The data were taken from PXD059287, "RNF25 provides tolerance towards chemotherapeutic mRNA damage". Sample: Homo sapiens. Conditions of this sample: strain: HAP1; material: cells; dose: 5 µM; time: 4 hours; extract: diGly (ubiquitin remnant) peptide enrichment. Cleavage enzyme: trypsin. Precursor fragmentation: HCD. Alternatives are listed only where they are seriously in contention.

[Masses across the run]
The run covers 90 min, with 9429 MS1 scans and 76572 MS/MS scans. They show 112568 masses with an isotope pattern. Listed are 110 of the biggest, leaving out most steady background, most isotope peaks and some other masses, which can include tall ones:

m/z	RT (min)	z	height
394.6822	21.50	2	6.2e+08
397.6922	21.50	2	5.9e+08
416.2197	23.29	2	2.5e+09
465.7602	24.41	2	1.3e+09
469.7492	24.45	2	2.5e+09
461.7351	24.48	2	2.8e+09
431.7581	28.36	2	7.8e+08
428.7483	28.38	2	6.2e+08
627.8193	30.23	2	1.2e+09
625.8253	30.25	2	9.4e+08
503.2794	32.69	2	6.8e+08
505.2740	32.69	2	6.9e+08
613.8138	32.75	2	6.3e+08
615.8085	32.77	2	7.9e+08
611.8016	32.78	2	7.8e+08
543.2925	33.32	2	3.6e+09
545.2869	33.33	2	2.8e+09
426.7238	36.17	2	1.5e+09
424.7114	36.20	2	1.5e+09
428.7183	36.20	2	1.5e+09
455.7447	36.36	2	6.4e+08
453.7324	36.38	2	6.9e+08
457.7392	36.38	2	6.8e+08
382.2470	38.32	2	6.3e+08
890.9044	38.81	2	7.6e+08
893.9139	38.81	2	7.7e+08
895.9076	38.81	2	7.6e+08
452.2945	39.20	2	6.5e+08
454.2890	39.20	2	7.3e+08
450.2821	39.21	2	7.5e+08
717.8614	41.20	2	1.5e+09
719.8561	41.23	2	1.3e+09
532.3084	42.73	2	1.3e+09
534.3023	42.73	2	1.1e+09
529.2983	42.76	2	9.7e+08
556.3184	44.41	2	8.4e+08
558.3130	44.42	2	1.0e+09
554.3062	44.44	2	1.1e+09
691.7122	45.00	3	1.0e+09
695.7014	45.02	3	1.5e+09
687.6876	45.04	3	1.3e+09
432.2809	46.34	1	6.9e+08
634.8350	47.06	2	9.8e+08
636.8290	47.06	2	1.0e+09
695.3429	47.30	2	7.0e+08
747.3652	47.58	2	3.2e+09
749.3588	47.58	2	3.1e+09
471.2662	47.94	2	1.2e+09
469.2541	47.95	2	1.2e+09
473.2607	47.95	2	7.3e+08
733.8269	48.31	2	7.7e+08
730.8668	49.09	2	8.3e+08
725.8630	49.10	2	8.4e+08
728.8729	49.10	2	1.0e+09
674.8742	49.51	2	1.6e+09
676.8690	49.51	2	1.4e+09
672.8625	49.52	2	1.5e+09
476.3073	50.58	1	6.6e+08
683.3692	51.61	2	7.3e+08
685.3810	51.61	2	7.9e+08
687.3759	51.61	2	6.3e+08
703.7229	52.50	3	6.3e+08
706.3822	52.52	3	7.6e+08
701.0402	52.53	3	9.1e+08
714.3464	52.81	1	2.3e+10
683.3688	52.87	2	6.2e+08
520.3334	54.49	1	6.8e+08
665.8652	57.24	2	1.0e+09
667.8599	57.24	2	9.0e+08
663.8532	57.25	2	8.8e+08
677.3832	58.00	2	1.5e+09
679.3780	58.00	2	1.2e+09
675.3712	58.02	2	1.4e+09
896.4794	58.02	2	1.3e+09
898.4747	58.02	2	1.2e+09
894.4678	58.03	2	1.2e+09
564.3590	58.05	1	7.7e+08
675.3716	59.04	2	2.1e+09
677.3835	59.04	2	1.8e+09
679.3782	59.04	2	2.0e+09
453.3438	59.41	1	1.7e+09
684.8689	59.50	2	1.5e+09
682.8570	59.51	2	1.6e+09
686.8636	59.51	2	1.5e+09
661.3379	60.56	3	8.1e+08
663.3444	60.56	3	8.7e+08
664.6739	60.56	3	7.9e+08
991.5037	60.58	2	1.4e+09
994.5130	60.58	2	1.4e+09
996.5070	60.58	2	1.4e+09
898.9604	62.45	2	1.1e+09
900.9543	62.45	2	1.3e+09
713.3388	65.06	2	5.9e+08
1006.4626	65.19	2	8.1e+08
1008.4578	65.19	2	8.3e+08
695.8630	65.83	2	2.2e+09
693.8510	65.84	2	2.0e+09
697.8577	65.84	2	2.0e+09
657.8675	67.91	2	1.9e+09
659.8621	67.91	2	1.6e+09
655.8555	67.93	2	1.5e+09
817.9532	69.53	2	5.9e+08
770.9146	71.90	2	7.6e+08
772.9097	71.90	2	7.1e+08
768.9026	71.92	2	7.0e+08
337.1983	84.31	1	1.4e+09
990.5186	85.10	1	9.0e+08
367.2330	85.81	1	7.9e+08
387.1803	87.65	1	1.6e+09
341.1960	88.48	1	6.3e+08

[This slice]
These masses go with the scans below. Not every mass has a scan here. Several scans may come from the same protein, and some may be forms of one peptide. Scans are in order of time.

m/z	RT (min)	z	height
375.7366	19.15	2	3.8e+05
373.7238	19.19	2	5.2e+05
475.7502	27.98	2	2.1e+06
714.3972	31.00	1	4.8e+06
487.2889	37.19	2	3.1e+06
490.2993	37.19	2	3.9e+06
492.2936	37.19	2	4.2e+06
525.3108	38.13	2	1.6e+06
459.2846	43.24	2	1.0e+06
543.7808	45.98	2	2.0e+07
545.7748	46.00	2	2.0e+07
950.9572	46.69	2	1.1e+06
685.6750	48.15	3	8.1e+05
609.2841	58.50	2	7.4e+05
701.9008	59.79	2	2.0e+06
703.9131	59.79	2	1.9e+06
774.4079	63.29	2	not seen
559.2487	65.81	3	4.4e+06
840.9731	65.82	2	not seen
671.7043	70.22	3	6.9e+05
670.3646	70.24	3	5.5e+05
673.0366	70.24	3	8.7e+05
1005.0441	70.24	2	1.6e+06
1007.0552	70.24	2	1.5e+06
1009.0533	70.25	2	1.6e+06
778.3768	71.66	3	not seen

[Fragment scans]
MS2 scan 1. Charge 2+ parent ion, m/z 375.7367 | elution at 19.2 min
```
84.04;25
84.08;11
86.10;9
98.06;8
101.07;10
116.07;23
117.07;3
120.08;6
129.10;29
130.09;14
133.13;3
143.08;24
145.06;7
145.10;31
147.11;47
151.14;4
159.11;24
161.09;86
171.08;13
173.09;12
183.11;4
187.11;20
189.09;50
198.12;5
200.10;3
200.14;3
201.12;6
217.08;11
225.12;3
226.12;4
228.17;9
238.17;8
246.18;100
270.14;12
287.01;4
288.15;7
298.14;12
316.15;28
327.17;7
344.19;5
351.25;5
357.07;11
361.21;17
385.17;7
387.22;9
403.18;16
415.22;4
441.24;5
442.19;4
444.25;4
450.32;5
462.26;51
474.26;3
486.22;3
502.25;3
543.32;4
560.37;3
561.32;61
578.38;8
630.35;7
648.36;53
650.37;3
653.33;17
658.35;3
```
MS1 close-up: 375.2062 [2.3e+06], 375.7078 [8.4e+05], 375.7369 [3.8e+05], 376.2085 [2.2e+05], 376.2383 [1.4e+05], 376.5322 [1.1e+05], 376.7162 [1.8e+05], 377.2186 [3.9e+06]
Peptide call: TAQVLSK[Label:2H(4)] (confidence 75%)
Fragment ions:
ion	m/z
Imm-Q-NH3	84.04
Imm-L/I	86.10
Imm-Q	101.07
y(1)-H2O	133.13
a(2)	145.10
y(1)	151.14
b(2)	173.09
y(2)	238.17
y(3)	351.25
y(4)	450.32
y(5)-H2O	560.37
y(5)	578.38

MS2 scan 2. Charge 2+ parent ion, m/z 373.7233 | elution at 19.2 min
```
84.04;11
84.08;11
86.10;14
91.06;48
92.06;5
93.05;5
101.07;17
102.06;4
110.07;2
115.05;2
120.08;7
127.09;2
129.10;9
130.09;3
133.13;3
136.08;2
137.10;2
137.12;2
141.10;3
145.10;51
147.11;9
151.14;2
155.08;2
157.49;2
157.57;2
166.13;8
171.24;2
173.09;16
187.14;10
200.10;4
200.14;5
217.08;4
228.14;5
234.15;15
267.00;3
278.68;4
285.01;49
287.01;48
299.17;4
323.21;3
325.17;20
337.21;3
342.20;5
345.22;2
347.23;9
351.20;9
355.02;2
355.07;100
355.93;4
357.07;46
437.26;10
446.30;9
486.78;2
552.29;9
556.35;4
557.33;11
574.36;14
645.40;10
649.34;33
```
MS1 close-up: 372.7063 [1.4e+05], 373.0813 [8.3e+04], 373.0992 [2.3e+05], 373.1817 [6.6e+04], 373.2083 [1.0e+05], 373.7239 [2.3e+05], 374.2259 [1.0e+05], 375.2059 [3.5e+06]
Peptide call: TAQVLSK (confidence 99%)
Fragment ions:
ion	m/z
Imm-Q-NH3	84.04
Imm-K-NH3	84.08
Imm-L/I	86.10
Imm-Q	101.07
y(1)-H2O	129.10
y(1)-NH3	130.09
a(2)	145.10
y(1)	147.11
b(2)-H2O	155.08
b(2)	173.09
y(2)	234.15
y(5)-H2O 2+	278.68
internal-AQV	299.17
y(6) 2+	323.21
y(3)	347.23
y(4)	446.30
y(5)-H2O	556.35
y(5)-NH3	557.33
y(5)	574.36
y(6)	645.40

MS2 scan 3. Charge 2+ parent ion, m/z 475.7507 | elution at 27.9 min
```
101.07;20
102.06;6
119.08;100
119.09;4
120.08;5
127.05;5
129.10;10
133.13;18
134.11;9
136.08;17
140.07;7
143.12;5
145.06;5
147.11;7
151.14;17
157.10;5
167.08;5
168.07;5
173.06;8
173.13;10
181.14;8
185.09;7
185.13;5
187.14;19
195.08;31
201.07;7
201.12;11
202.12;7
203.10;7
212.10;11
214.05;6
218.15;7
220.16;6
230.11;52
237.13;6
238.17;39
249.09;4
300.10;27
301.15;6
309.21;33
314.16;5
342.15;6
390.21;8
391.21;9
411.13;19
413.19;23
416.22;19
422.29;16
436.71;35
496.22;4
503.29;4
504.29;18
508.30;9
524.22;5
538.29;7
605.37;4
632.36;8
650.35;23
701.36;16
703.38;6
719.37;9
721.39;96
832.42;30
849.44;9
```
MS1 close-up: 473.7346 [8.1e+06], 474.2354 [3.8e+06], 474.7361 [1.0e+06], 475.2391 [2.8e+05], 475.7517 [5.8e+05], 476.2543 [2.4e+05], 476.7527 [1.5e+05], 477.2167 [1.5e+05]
Peptide call: TQAC[+125.0477]LASK[+4.0251] (confidence 90%)
Fragment ions:
ion	m/z
Imm-Q	101.07
y(1)-H2O	133.13
y(1)-NH3	134.11
y(1)	151.14
a(2)	202.12
b(2)-H2O	212.10
y(2)-H2O	220.16
b(2)	230.11
y(2)	238.17
b(3)	301.15
y(3)	309.21
internal-AC[+125.0477]L	413.19
y(7)-H2O 2+	416.22
y(4)	422.29
y(5)	650.35
y(6)-H2O	703.38
y(6)	721.39
y(7)-NH3	832.42
y(7)	849.44

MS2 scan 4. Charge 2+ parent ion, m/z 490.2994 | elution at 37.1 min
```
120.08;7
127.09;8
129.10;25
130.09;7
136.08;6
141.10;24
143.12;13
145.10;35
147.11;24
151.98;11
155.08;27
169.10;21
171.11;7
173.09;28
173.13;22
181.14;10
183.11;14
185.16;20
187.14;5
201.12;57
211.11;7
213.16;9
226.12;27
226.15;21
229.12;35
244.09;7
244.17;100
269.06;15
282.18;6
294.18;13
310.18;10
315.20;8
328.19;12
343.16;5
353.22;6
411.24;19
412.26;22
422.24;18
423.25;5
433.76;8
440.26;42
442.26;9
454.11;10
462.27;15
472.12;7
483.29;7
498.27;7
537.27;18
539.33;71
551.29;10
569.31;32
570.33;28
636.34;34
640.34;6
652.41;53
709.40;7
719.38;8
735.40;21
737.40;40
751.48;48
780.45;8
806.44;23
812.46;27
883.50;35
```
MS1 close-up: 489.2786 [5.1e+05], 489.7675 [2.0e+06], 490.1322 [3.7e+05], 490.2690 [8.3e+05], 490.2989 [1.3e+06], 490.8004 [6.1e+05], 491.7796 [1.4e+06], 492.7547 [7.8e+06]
Peptide call: EVVIVSATR[Label:13C(6)] (confidence 99%)
Fragment ions:
ion	m/z
y(1)	181.14
a(2)	201.12
b(2)-H2O	211.11
b(2)	229.12
b(3)-H2O	310.18
b(3)	328.19
y(3)	353.22
y(4)	440.26
y(5)	539.33
y(6)	652.41
y(7)	751.48

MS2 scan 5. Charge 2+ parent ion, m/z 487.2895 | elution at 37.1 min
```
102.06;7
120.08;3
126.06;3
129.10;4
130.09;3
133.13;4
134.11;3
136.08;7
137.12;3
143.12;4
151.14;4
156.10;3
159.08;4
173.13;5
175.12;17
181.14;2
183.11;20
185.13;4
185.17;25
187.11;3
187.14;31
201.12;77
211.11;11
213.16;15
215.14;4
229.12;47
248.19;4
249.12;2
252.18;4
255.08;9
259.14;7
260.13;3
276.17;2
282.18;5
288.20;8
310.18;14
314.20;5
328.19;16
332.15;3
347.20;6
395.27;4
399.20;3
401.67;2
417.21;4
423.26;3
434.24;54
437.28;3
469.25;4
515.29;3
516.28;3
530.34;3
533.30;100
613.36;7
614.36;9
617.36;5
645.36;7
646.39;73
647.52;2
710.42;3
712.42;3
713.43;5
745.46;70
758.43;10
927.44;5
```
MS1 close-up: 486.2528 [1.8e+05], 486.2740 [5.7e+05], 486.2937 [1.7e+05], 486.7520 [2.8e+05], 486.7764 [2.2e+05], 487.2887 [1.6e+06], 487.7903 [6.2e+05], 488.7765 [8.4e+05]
Against scan 4, the neutral mass is about 6.02 Da lighter. The peaks in common include scan 4's b(2) and b(3). Moved by the same mass: scan 4's y(1) to 175.12, y(3) to 347.20, y(4) to 434.24, y(5) to 533.30, y(6) to 646.39.
Peptide call: EVVIVSATR (confidence 99%)
Fragment ions:
ion	m/z
a(1)	102.06
internal-SA	159.08
y(1)	175.12
internal-VI-CO	185.17
internal-VS	187.11
a(2)	201.12
b(2)-H2O	211.11
internal-VI	213.16
b(2)	229.12
y(2)-NH3	259.14
internal-SAT	260.13
y(2)	276.17
b(3)-H2O	310.18
b(3)	328.19
y(3)	347.20
y(4)-NH3	417.21
b(4)-H2O	423.26
y(4)	434.24
y(5)-H2O	515.29
y(5)-NH3	516.28
y(5)	533.30
y(6)	646.39
y(7)	745.46

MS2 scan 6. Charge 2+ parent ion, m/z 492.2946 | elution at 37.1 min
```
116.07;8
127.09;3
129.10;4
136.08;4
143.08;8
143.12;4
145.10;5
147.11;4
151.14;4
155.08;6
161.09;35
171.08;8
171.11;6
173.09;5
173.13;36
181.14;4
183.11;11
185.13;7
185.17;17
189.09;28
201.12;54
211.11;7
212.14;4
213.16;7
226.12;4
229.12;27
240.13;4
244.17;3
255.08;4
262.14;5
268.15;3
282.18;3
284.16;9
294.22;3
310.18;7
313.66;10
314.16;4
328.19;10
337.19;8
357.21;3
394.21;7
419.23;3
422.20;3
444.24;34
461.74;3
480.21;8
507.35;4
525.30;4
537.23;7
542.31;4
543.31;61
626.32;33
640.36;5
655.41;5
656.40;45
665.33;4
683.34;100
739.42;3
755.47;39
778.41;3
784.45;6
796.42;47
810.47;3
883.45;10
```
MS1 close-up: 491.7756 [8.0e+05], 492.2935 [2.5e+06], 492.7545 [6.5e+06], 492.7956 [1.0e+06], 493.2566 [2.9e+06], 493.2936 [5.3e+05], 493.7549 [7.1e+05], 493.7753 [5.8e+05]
Against scan 5, this peptide measures about 10.01 Da heavier. Recurring here: scan 5's b(2) and b(3). Shifted by that mass: that scan's y(1) to 185.13, y(3) to 357.21, y(4) to 444.24, y(5) to 543.31, y(6) to 656.40.
Peptide call: EVVIVSATR[Label:13C(6)15N(4)] (confidence 99%)
Fragment ions:
ion	m/z
y(1)	185.13
a(2)	201.12
b(2)-H2O	211.11
b(2)	229.12
b(3)-H2O	310.18
b(3)	328.19
y(3)	357.21
y(4)	444.24
y(5)	543.31
y(6)	656.40
y(7)	755.47

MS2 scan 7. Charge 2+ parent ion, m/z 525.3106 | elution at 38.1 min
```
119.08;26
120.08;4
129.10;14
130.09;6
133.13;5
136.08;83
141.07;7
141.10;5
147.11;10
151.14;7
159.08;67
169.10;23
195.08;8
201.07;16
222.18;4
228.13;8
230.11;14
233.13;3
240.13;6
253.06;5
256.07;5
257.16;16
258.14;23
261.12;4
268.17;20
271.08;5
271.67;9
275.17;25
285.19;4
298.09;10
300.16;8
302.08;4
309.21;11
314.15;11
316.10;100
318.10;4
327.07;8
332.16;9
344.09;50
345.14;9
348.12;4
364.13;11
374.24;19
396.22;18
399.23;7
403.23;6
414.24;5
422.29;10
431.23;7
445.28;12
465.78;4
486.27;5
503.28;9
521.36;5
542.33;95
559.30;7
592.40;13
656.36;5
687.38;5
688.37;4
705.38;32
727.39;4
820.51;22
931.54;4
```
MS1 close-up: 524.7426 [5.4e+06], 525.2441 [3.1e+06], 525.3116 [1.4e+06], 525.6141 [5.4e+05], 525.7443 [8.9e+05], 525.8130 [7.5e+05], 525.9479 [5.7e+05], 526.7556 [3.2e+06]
Peptide call: TQDIAVISAK[Label:2H(4)] (confidence 90%)
Fragment ions:
ion	m/z
y(1)-H2O	133.13
y(1)	151.14
y(2)	222.18
b(2)	230.11
y(3)	309.21
b(3)	345.14
y(4)	422.29
y(9)-H2O 2+	465.78
y(5)	521.36
y(6)	592.40
y(8)	820.51
y(9)-NH3	931.54

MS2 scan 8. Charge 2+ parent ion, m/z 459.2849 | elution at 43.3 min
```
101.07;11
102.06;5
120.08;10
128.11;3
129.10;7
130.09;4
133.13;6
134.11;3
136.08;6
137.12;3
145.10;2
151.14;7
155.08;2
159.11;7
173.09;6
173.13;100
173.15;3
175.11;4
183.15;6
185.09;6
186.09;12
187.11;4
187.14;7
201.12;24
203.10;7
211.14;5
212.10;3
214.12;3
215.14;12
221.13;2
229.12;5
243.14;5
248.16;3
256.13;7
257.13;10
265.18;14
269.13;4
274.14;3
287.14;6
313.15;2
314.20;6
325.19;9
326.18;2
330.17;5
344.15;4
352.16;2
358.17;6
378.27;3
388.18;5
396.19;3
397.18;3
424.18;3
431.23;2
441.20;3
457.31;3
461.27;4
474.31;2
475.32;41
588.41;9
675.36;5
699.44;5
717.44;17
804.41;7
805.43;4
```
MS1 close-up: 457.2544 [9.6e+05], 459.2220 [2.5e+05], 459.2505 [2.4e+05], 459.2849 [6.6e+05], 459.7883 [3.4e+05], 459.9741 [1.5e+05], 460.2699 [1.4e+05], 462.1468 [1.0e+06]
Peptide call: TVELPLNK[Label:2H(4)] (confidence 99%)
Fragment ions:
ion	m/z
Imm-E	102.06
y(1)-H2O	133.13
y(1)-NH3	134.11
y(1)	151.14
a(2)	173.13
internal-LP-CO	183.15
b(2)	201.12
internal-LP	211.14
internal-EL-CO	215.14
internal-VE	229.12
internal-EL	243.14
y(2)-NH3	248.16
y(2)	265.18
internal-PLN	325.19
b(3)	330.17
y(3)	378.27
y(4)-H2O	457.31
y(4)	475.32
y(5)	588.41
y(6)-H2O	699.44
y(6)	717.44

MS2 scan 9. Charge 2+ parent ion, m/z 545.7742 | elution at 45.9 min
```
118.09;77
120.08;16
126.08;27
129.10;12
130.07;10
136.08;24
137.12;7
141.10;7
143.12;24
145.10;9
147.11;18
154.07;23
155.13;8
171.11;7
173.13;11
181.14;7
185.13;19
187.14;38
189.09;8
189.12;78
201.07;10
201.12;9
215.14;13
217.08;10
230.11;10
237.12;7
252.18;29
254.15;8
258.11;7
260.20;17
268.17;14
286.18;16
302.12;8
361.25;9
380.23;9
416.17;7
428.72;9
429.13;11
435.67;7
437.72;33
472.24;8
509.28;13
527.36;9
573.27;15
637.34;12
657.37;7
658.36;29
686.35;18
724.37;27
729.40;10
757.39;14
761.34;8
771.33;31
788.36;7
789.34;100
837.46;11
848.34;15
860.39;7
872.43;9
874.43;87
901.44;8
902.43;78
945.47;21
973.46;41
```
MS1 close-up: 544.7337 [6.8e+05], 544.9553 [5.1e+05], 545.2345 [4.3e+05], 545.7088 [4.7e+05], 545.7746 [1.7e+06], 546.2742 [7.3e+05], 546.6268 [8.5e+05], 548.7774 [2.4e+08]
Peptide call: TDFR[Label:13C(6)15N(4)]DGSIAV (confidence 60%)
Fragment ions:
ion	m/z
y(1)	118.09
Imm-F	120.08
y(2)-H2O	171.11
y(2)	189.12
b(2)	217.08
a(7)	761.34
b(7)-H2O	771.33
b(7)	789.34
a(8)	874.43
b(8)	902.43
a(9)	945.47
b(9)	973.46

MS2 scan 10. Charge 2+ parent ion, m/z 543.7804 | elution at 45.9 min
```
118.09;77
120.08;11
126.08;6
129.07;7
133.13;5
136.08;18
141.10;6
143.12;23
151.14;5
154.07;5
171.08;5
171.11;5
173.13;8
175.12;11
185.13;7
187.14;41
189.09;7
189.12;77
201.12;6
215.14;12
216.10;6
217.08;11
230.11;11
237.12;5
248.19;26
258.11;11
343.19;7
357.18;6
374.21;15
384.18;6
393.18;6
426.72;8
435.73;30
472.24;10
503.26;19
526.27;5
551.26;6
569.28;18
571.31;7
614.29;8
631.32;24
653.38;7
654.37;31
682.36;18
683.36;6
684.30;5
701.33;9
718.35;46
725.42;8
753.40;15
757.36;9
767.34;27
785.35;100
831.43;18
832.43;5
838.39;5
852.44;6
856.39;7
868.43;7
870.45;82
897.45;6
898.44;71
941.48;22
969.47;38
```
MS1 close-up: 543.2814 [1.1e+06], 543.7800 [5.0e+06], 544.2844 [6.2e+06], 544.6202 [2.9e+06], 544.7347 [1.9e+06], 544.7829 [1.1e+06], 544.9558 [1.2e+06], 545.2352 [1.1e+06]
Peptide call: TDFR[Label:13C(6)]DGSIAV (confidence 99%)
Fragment ions:
ion	m/z
y(1)	118.09
Imm-F	120.08
y(2)-H2O	171.11
a(2)	189.09
y(2)	189.12
b(2)	217.08
b(7)-H2O 2+	384.18
b(7) 2+	393.18
b(4)	526.27
a(7)	757.36
b(7)-H2O	767.34
b(7)	785.35
a(8)	870.45
b(8)	898.44
a(9)	941.48
b(9)	969.47

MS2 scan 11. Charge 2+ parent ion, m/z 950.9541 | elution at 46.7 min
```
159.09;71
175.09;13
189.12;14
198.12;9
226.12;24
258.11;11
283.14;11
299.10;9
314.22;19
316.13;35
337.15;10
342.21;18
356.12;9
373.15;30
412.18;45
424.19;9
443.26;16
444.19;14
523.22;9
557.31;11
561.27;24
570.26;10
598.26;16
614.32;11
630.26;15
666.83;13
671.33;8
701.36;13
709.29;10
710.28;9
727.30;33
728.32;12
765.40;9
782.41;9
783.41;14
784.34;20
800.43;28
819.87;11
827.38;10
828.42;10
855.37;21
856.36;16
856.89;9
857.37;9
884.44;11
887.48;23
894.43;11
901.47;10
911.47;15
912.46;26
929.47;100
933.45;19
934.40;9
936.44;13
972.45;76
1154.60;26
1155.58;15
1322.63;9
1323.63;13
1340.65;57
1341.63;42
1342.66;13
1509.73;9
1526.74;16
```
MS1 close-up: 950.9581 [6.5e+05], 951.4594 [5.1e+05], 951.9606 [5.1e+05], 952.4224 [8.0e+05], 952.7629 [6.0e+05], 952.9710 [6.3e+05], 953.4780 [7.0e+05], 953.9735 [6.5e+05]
Peptide call: K[GG]VTNGSVEPQGEWEGAV (confidence 99%)
Fragment ions:
ion	m/z
Imm-W	159.09
y(2)	189.12
internal-PQ-CO	198.12
internal-PQ	226.12
internal-EGA	258.11
internal-PQG	283.14
a(2)	314.22
internal-EW	316.13
b(2)	342.21
internal-GEW	373.15
internal-EPQG	412.18
b(3)	443.26
internal-WEGA	444.19
b(4)	557.31
y(5)	561.27
internal-PQGEW	598.26
b(5)	614.32
b(6)	701.36
b(7)-H2O	782.41
b(7)-NH3	783.41
b(7)	800.43
b(14)-NH3 2+	819.87
b(15) 2+	856.89
y(8)-H2O	857.37
a(8)	901.47
b(8)-H2O	911.47
b(8)-NH3	912.46
b(8)	929.47
y(9)	972.45
b(10)	1154.60
b(12)-H2O	1322.63
b(12)-NH3	1323.63
b(12)	1340.65
b(13)	1526.74

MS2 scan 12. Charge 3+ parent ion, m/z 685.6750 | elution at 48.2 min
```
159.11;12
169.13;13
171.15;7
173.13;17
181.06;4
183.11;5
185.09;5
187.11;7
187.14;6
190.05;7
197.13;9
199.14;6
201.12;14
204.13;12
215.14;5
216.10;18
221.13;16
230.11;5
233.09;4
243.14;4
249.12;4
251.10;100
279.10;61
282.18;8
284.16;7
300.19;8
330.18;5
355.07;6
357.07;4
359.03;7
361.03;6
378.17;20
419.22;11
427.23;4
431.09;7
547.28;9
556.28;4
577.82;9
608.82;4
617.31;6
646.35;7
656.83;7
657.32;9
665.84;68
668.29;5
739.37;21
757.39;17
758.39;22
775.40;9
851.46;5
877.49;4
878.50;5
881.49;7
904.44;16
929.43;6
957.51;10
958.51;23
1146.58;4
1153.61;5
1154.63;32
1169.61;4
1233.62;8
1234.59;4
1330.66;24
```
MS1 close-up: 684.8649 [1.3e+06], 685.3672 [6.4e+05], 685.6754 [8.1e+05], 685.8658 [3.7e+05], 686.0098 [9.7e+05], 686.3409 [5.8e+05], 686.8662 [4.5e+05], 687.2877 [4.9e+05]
Peptide call: DYVVTFPSK[GG]EEVQSQGK (confidence 99%)
Fragment ions:
ion	m/z
internal-VV-CO	171.15
internal-VT-CO	173.13
internal-VT-H2O	183.11
internal-PS	185.09
y(2)-NH3	187.11
internal-VV	199.14
internal-VT	201.12
y(2)	204.13
internal-QS	216.10
internal-TF-CO	221.13
internal-TF	249.12
a(2)	251.10
b(2)	279.10
internal-VVT-H2O	282.18
internal-VVT	300.19
b(3)	378.17
y(4)	419.22
y(5)	547.28
internal-PSK[GG]E	556.28
y(10) 2+	617.31
y(6)	646.35
y(11)-H2O 2+	656.83
y(11)-NH3 2+	657.32
y(11) 2+	665.84
y(12) 2+	739.37
y(7)-H2O	757.39
y(7)	775.40
y(8)	904.44
y(9)	1146.58
y(10)	1233.62
y(11)	1330.66

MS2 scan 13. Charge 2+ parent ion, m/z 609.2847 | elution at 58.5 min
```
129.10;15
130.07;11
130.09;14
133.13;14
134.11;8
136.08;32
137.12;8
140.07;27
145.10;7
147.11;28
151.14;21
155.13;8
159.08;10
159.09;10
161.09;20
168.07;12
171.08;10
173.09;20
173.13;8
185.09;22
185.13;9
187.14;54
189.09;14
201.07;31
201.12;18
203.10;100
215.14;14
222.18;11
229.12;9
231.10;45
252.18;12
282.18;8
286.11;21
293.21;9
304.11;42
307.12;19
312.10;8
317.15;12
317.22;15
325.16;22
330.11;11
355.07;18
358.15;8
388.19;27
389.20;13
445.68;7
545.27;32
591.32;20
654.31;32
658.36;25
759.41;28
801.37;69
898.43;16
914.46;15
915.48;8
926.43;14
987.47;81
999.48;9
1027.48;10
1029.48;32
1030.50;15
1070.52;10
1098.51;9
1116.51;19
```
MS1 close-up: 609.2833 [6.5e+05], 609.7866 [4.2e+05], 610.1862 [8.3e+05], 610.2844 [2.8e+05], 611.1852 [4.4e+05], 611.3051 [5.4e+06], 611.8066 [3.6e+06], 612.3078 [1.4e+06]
Peptide call: TEC[+125.0477]TLC[+125.0477]GIK (confidence 90%)
Fragment ions:
ion	m/z
y(1)-H2O	129.10
y(1)-NH3	130.09
y(1)	147.11
a(2)	203.10
b(2)	231.10
y(3)	317.22
y(4)	545.27
y(5)	658.36
y(6)	759.41
y(7)	987.47
y(8)-H2O	1098.51
y(8)	1116.51

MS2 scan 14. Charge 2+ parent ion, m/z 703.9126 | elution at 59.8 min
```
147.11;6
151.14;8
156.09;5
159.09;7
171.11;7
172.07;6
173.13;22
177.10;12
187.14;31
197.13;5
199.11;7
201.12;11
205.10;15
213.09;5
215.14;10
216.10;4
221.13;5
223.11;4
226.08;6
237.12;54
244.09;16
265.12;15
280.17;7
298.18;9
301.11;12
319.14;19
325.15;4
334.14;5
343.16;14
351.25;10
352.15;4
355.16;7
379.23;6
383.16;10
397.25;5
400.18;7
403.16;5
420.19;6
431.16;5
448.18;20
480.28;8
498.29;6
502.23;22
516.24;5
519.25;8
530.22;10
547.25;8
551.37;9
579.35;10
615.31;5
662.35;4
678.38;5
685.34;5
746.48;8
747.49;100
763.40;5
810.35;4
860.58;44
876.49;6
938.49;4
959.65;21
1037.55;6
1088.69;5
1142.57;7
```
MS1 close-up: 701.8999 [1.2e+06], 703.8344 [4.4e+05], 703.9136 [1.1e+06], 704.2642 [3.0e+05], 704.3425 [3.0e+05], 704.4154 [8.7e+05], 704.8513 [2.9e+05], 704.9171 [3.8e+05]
Peptide call: FGNEVIPVTVTVK[Label:2H(4)] (confidence 99%)
Fragment ions:
ion	m/z
y(1)	151.14
a(2)	177.10
b(2)	205.10
internal-PVT-H2O	280.17
internal-PVT	298.18
internal-GNE	301.11
b(3)	319.14
internal-NEV-H2O	325.15
internal-NEV	343.16
y(3)	351.25
internal-PVTV	397.25
a(4)	420.19
b(4)-NH3	431.16
b(4)	448.18
internal-PVTVT	498.29
a(5)	519.25
b(5)-NH3	530.22
b(5)	547.25
y(5)	551.37
y(7)	747.49
y(8)	860.58
y(9)	959.65
y(10)	1088.69

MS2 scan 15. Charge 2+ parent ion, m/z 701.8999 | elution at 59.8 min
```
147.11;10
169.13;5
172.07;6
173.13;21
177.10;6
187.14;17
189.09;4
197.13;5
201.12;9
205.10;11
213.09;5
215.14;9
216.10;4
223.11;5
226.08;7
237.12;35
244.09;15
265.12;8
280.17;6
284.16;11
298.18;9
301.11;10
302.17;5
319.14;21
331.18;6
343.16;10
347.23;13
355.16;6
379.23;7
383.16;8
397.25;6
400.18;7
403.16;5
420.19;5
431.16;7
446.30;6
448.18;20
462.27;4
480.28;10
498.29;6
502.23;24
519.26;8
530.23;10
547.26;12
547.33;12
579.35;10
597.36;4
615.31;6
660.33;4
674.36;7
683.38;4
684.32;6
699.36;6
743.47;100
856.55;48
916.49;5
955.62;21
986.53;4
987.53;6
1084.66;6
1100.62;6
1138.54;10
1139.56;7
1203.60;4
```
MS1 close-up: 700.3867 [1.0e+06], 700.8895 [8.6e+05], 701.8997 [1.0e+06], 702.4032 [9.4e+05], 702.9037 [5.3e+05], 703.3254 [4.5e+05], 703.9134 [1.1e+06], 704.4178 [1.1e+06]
Compared with scan 14, the neutral mass is about 4.03 Da lighter. The peaks in common include that scan's b(2), b(3) and b(4). Moved by the same mass: scan 14's y(1) to 147.11, y(3) to 347.23, y(7) to 743.47, y(8) to 856.55, y(9) to 955.62.
Peptide call: FGNEVIPVTVTVK (confidence 99%)
Fragment ions:
ion	m/z
y(1)	147.11
internal-PV-CO	169.13
internal-GN	172.07
internal-VT-CO	173.13
a(2)	177.10
internal-PV	197.13
internal-VT	201.12
b(2)	205.10
internal-NE-CO	216.10
internal-NE-H2O	226.08
internal-NE	244.09
internal-PVT-H2O	280.17
internal-TVT-H2O	284.16
internal-PVT	298.18
internal-GNE	301.11
internal-TVT	302.17
b(3)	319.14
internal-NEV	343.16
y(3)	347.23
internal-PVTV	397.25
internal-GNEV	400.18
a(4)	420.19
b(4)-NH3	431.16
y(4)	446.30
b(4)	448.18
internal-PVTVT	498.29
b(5)-NH3	530.23
internal-PVTVTV	597.36
b(6)	660.33
y(7)	743.47
y(8)	856.55
y(9)	955.62
y(10)	1084.66

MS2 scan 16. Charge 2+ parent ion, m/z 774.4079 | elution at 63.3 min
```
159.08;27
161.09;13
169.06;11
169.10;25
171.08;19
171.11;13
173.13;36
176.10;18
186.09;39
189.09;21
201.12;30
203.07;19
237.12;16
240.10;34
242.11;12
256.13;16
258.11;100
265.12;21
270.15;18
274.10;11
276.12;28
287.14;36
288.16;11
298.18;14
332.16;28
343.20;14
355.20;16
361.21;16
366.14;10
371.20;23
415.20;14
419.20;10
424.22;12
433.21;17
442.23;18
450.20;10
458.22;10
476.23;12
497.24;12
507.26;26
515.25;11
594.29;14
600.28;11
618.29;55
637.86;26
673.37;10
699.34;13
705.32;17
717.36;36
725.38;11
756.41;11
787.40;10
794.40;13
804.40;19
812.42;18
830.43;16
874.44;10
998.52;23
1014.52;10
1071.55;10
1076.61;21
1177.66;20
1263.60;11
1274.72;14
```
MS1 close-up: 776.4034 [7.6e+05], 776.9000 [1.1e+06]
Peptide call: SDAPTGDVLLDEALK[Label:2H(4)] (confidence 45%)
Fragment ions:
ion	m/z
b(2)	203.07
b(3)	274.10
y(12) 2+	637.86
y(10)	1076.61
y(11)	1177.66
y(12)	1274.72

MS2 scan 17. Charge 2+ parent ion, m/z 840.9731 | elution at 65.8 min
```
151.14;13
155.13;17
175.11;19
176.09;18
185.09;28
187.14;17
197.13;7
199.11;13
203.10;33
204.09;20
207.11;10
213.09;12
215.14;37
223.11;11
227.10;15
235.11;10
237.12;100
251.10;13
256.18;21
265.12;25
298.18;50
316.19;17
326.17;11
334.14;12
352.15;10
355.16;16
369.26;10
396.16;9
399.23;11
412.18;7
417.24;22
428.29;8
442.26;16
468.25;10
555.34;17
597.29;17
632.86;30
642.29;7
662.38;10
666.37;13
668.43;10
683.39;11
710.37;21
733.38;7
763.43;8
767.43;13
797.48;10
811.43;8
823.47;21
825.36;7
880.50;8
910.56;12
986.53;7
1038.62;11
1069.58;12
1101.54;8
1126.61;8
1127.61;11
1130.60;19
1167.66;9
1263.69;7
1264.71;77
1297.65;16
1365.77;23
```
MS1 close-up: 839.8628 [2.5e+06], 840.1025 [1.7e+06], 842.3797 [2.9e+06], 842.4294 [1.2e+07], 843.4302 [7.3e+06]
Peptide call: TTITPEQLEILYQK[Label:2H(4)] (confidence 99%)
Fragment ions:
ion	m/z
y(1)	151.14
a(2)	175.11
b(2)-H2O	185.09
b(2)	203.10
b(3)-H2O	298.18
b(3)	316.19
b(4)-H2O	399.23
b(4)	417.24
y(3)	442.26
internal-PEQL	468.25
y(4)	555.34
internal-PEQLE	597.29
y(10) 2+	632.86
y(5)	668.43
y(11) 2+	683.39
internal-PEQLEI	710.37
y(6)	797.48
y(7)	910.56
y(8)	1038.62
b(10)	1126.61
b(10) isotope	1127.61
y(9)	1167.66
y(10)	1264.71
y(11)	1365.77

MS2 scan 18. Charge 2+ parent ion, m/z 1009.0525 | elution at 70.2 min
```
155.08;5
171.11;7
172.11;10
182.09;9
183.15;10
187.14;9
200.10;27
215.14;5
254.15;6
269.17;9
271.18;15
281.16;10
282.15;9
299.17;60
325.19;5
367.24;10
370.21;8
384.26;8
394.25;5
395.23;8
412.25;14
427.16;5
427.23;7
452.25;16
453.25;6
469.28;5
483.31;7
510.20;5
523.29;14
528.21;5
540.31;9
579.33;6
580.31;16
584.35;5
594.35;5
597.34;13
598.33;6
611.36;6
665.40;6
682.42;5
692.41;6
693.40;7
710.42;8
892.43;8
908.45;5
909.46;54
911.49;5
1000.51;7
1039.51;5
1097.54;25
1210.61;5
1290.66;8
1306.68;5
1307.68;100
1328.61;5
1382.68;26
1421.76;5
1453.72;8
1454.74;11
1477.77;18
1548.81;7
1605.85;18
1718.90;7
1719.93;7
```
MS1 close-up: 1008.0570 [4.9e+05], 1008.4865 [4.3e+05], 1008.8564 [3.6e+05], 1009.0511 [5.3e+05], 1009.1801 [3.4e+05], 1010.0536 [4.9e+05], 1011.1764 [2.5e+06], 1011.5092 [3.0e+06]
Peptide call: QAVLGAGLPISTPC[+125.0477]TTINK[+8.0142] (confidence 90%)
Fragment ions:
ion	m/z
internal-AV	171.11
a(2)	172.11
b(2)-H2O	182.09
internal-TI-CO	187.14
b(2)	200.10
internal-TI	215.14
y(2)	269.17
a(3)	271.18
b(3)-H2O	281.16
b(3)-NH3	282.15
b(3)	299.17
a(4)	384.26
b(4)-H2O	394.25
b(4)-NH3	395.23
b(4)	412.25
internal-TPC[+125.0477]	427.16
b(5)-NH3	452.25
b(5)	469.28
y(4)	483.31
b(6)-NH3	523.29
internal-TPC[+125.0477]T	528.21
b(6)	540.31
b(7)-H2O	579.33
b(7)-NH3	580.31
y(5)	584.35
b(7)	597.34
a(8)	682.42
b(8)-H2O	692.41
b(8)-NH3	693.40
b(8)	710.42
y(7)-NH3	892.43
y(7)	909.46
y(9)	1097.54
y(10)	1210.61
y(11)-NH3	1290.66
y(11)	1307.68
y(13)	1477.77
y(14)	1548.81
y(15)	1605.85
y(16)	1718.90

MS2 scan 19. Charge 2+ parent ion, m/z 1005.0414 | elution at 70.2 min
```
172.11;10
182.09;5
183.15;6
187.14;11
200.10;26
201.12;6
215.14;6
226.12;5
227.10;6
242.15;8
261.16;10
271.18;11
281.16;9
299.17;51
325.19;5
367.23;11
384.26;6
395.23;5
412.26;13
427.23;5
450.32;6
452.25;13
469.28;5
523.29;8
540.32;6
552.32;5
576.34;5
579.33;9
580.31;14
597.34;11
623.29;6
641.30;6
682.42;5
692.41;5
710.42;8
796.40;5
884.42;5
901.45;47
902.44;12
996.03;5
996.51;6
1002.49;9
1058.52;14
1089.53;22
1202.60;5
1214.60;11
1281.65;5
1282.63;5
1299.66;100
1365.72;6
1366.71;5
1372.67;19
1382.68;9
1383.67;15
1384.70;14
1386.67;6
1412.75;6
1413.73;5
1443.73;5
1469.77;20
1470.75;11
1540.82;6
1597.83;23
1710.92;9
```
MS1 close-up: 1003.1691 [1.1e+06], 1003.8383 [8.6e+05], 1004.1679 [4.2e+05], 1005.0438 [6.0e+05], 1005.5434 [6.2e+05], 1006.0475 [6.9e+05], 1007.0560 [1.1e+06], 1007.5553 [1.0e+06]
Relative to scan 18, the neutral mass is about 8.02 Da lighter. Shared peaks include that scan's b(2), b(3), b(4), b(5), b(6), b(7) and b(8). Shifted by that mass: that scan's y(5) to 576.34, y(7) to 901.45, y(9) to 1089.53, y(10) to 1202.60, y(11) to 1299.66.
Peptide call: QAVLGAGLPISTPC[+125.0477]TTINK (confidence 90%)
Fragment ions:
ion	m/z
a(2)	172.11
b(2)-H2O	182.09
internal-TI-CO	187.14
b(2)	200.10
internal-IS	201.12
internal-TI	215.14
internal-LGA	242.15
y(2)	261.16
a(3)	271.18
b(3)-H2O	281.16
b(3)	299.17
a(4)	384.26
b(4)-NH3	395.23
b(4)	412.26
b(5)-NH3	452.25
b(5)	469.28
b(6)-NH3	523.29
b(6)	540.32
y(5)	576.34
b(7)-H2O	579.33
b(7)-NH3	580.31
b(7)	597.34
internal-PC[+125.0477]TTI	641.30
b(8)-H2O	692.41
b(8)	710.42
y(7)-NH3	884.42
y(7)	901.45
precursor-H2O 2+	996.03
y(8)	1002.49
y(9)	1089.53
y(10)	1202.60
y(11)-H2O	1281.65
y(11)-NH3	1282.63
y(11)	1299.66
y(12)	1412.75
y(13)	1469.77
y(14)	1540.82
y(15)	1597.83
y(16)	1710.92

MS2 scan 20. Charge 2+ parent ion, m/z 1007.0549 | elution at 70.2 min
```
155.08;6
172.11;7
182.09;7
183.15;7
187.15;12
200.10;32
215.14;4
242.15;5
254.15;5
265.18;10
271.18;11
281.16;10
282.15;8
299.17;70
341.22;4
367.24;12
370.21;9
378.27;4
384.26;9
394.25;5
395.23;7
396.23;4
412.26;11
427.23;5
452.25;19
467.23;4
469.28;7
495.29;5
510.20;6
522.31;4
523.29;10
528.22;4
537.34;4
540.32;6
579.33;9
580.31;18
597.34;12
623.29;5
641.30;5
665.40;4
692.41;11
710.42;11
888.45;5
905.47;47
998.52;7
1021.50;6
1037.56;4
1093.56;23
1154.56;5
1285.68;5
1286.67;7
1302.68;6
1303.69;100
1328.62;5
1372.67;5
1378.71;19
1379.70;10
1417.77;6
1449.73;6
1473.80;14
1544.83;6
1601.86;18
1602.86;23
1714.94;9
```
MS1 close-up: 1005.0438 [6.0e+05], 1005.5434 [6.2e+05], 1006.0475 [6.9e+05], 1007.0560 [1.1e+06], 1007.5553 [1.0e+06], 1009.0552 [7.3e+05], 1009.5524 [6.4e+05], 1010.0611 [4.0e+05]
Relative to scan 19, the neutral mass is about 4.03 Da heavier. Recurring here: that scan's b(2), b(3), b(4), b(5), b(6), b(7) and b(8). Moved by the same mass: that scan's y(2) to 265.18, y(7) to 905.47, y(9) to 1093.56, y(11) to 1303.69, y(13) to 1473.80.
Peptide call: QAVLGAGLPISTPC[+125.0477]TTINK[+4.0251] (confidence 90%)
Fragment ions:
ion	m/z
a(2)	172.11
b(2)-H2O	182.09
internal-TI-CO	187.15
b(2)	200.10
internal-TI	215.14
internal-LGA	242.15
y(2)	265.18
a(3)	271.18
b(3)-H2O	281.16
b(3)-NH3	282.15
b(3)	299.17
internal-AVLG	341.22
y(3)	378.27
a(4)	384.26
b(4)-H2O	394.25
b(4)-NH3	395.23
b(4)	412.26
b(5)-NH3	452.25
b(5)	469.28
b(6)-H2O	522.31
b(6)-NH3	523.29
internal-TPC[+125.0477]T	528.22
b(6)	540.32
b(7)-H2O	579.33
b(7)-NH3	580.31
b(7)	597.34
internal-PC[+125.0477]TTI	641.30
b(8)-H2O	692.41
b(8)	710.42
y(7)-NH3	888.45
y(7)	905.47
y(9)	1093.56
y(11)-H2O	1285.68
y(11)-NH3	1286.67
y(11)	1303.69
y(13)	1473.80
y(14)	1544.83
y(15)	1601.86
y(15) isotope	1602.86
y(16)	1714.94

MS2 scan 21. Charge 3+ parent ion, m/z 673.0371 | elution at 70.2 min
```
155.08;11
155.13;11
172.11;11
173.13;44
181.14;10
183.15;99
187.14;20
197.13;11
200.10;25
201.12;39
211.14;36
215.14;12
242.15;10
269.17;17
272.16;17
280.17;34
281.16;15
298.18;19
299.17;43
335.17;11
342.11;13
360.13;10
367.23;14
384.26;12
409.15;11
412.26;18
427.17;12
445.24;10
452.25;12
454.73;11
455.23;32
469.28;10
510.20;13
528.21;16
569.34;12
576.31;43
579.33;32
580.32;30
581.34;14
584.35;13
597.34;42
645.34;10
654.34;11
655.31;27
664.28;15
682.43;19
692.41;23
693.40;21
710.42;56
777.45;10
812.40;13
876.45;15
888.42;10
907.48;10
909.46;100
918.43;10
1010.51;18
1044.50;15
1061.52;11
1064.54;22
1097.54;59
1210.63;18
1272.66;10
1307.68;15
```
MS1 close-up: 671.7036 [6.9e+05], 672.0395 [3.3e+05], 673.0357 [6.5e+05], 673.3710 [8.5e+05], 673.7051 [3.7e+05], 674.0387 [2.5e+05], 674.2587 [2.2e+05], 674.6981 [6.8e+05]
The same neutral mass as scan 18, in a different charge state and at about the same time. Recurring here: that scan's b(7), b(8), y(2), y(5), y(7), y(9), y(10) and y(11).
Peptide call: QAVLGAGLPISTPC[+125.0477]TTINK[+8.0142] (confidence 90%)
Fragment ions:
ion	m/z
y(1)	155.13
a(2)	172.11
internal-IS-CO	173.13
internal-LP-CO	183.15
internal-TI-CO	187.14
internal-TI-H2O	197.13
b(2)	200.10
internal-IS	201.12
internal-LP	211.14
internal-TI	215.14
internal-LGA	242.15
y(2)	269.17
internal-PIS-H2O	280.17
b(3)-H2O	281.16
internal-PIS	298.18
b(3)	299.17
a(4)	384.26
b(4)	412.26
internal-TPC[+125.0477]	427.17
b(5)-NH3	452.25
y(7) 2+	455.23
b(5)	469.28
internal-TPC[+125.0477]T	528.21
a(7)	569.34
b(7)-H2O	579.33
b(7)-NH3	580.32
y(5)	584.35
b(7)	597.34
y(11)-H2O 2+	645.34
y(11) 2+	654.34
a(8)	682.43
b(8)-H2O	692.41
b(8)-NH3	693.40
b(8)	710.42
y(6)	812.40
y(7)	909.46
y(8)	1010.51
y(9)	1097.54
y(10)	1210.63
y(11)	1307.68

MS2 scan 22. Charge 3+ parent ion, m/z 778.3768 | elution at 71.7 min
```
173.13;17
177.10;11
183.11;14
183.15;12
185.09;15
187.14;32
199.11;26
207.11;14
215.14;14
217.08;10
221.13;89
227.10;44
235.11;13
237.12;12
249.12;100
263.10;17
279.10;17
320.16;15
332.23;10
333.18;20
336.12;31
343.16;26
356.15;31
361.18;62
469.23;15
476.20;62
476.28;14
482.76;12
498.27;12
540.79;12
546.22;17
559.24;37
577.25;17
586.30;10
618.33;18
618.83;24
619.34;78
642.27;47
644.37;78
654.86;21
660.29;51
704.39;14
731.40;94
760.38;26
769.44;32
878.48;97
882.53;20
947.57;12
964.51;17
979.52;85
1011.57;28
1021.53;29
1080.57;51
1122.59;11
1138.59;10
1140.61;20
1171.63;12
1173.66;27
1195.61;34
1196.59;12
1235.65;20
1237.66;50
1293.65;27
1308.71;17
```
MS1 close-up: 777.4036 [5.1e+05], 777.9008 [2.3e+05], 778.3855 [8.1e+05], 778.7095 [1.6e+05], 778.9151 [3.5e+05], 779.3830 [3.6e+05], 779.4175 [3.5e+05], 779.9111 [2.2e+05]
Peptide call: [Gln->pyro-Glu]-QVYDGFSFIGNTGPYEVSK[GG]K (confidence 45%); [Gln->pyro-Glu]-QVYDGFSFIGNTGPYEVSKK[GG] (confidence 40%)
Fragment ions (top candidate):
ion	m/z
a(2)	183.11
y(3)	476.28
y(7) 2+	482.76
b(5)	546.22
y(5)	704.39
y(7)	964.51
y(8)	1021.53
y(9)	1122.59
y(11)	1293.65

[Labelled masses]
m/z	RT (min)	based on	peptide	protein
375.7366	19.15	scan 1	TAQVLSK[Label:2H(4)] (uncertain)	UTP14A, if the peptide is right
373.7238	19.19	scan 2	TAQVLSK	UTP14A
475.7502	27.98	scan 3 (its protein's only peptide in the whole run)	TQAC[+125.0477]LASK[+4.0251]	TTF1 (rests on one peptide)
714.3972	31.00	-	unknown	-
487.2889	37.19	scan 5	EVVIVSATR	ACAT1
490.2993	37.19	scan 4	EVVIVSATR[Label:13C(6)]	ACAT1
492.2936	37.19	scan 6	EVVIVSATR[Label:13C(6)15N(4)]	ACAT1
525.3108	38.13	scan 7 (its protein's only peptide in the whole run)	TQDIAVISAK[Label:2H(4)]	COG7 (rests on one peptide)
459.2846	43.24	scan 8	TVELPLNK[Label:2H(4)]	UTP14A
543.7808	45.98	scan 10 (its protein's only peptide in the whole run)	TDFR[Label:13C(6)]DGSIAV	ILVBL (rests on one peptide)
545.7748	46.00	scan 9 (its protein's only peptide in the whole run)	TDFR[Label:13C(6)15N(4)]DGSIAV (uncertain)	ILVBL, if the peptide is right (rests on one peptide)
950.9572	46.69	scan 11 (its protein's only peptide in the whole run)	K[GG]VTNGSVEPQGEWEGAV	GPR107 (rests on one peptide)
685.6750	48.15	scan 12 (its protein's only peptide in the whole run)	DYVVTFPSK[GG]EEVQSQGK	DIS3L (rests on one peptide)
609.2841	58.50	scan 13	TEC[+125.0477]TLC[+125.0477]GIK	ZFHX3
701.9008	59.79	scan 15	FGNEVIPVTVTVK	ACAT1
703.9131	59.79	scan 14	FGNEVIPVTVTVK[Label:2H(4)]	ACAT1
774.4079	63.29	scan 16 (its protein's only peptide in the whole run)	SDAPTGDVLLDEALK[Label:2H(4)] (only a guess)	GOLPH3, if the peptide is right (rests on one peptide)
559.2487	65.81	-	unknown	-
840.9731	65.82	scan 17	TTITPEQLEILYQK[Label:2H(4)]	ZFHX3
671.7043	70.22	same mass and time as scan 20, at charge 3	QAVLGAGLPISTPC[+125.0477]TTINK[+4.0251]	ACAT1
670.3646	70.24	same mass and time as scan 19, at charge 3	QAVLGAGLPISTPC[+125.0477]TTINK	ACAT1
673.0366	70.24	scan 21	QAVLGAGLPISTPC[+125.0477]TTINK[+8.0142]	ACAT1
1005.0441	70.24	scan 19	QAVLGAGLPISTPC[+125.0477]TTINK	ACAT1
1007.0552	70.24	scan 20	QAVLGAGLPISTPC[+125.0477]TTINK[+4.0251]	ACAT1
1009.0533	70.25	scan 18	QAVLGAGLPISTPC[+125.0477]TTINK[+8.0142]	ACAT1
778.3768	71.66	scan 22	[Gln->pyro-Glu]-QVYDGFSFIGNTGPYEVSK[GG]K (site uncertain)	TSNAX

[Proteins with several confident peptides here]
- Scans 2 and 8: 2 peptides of U3 small nucleolar RNA-associated protein 14 homolog A (UTP14A, Q9BVJ6). These scans cover residues 115-122 and 137-143 of its 771 residues. Scan 1 may belong here too.
- Scans 4, 5, 6, 14, 15, 18, 19, 20 and 21: 3 peptides of Acetyl-CoA acetyltransferase, mitochondrial (ACAT1, P24752). These scans cover residues 41-49, 106-124 and 231-243 of its 427 residues.
- Scans 13 and 17: 2 peptides of Zinc finger homeobox protein 3 (ZFHX3, Q15911). These scans cover residues 2646-2659 and 3024-3032 of its 3703 residues.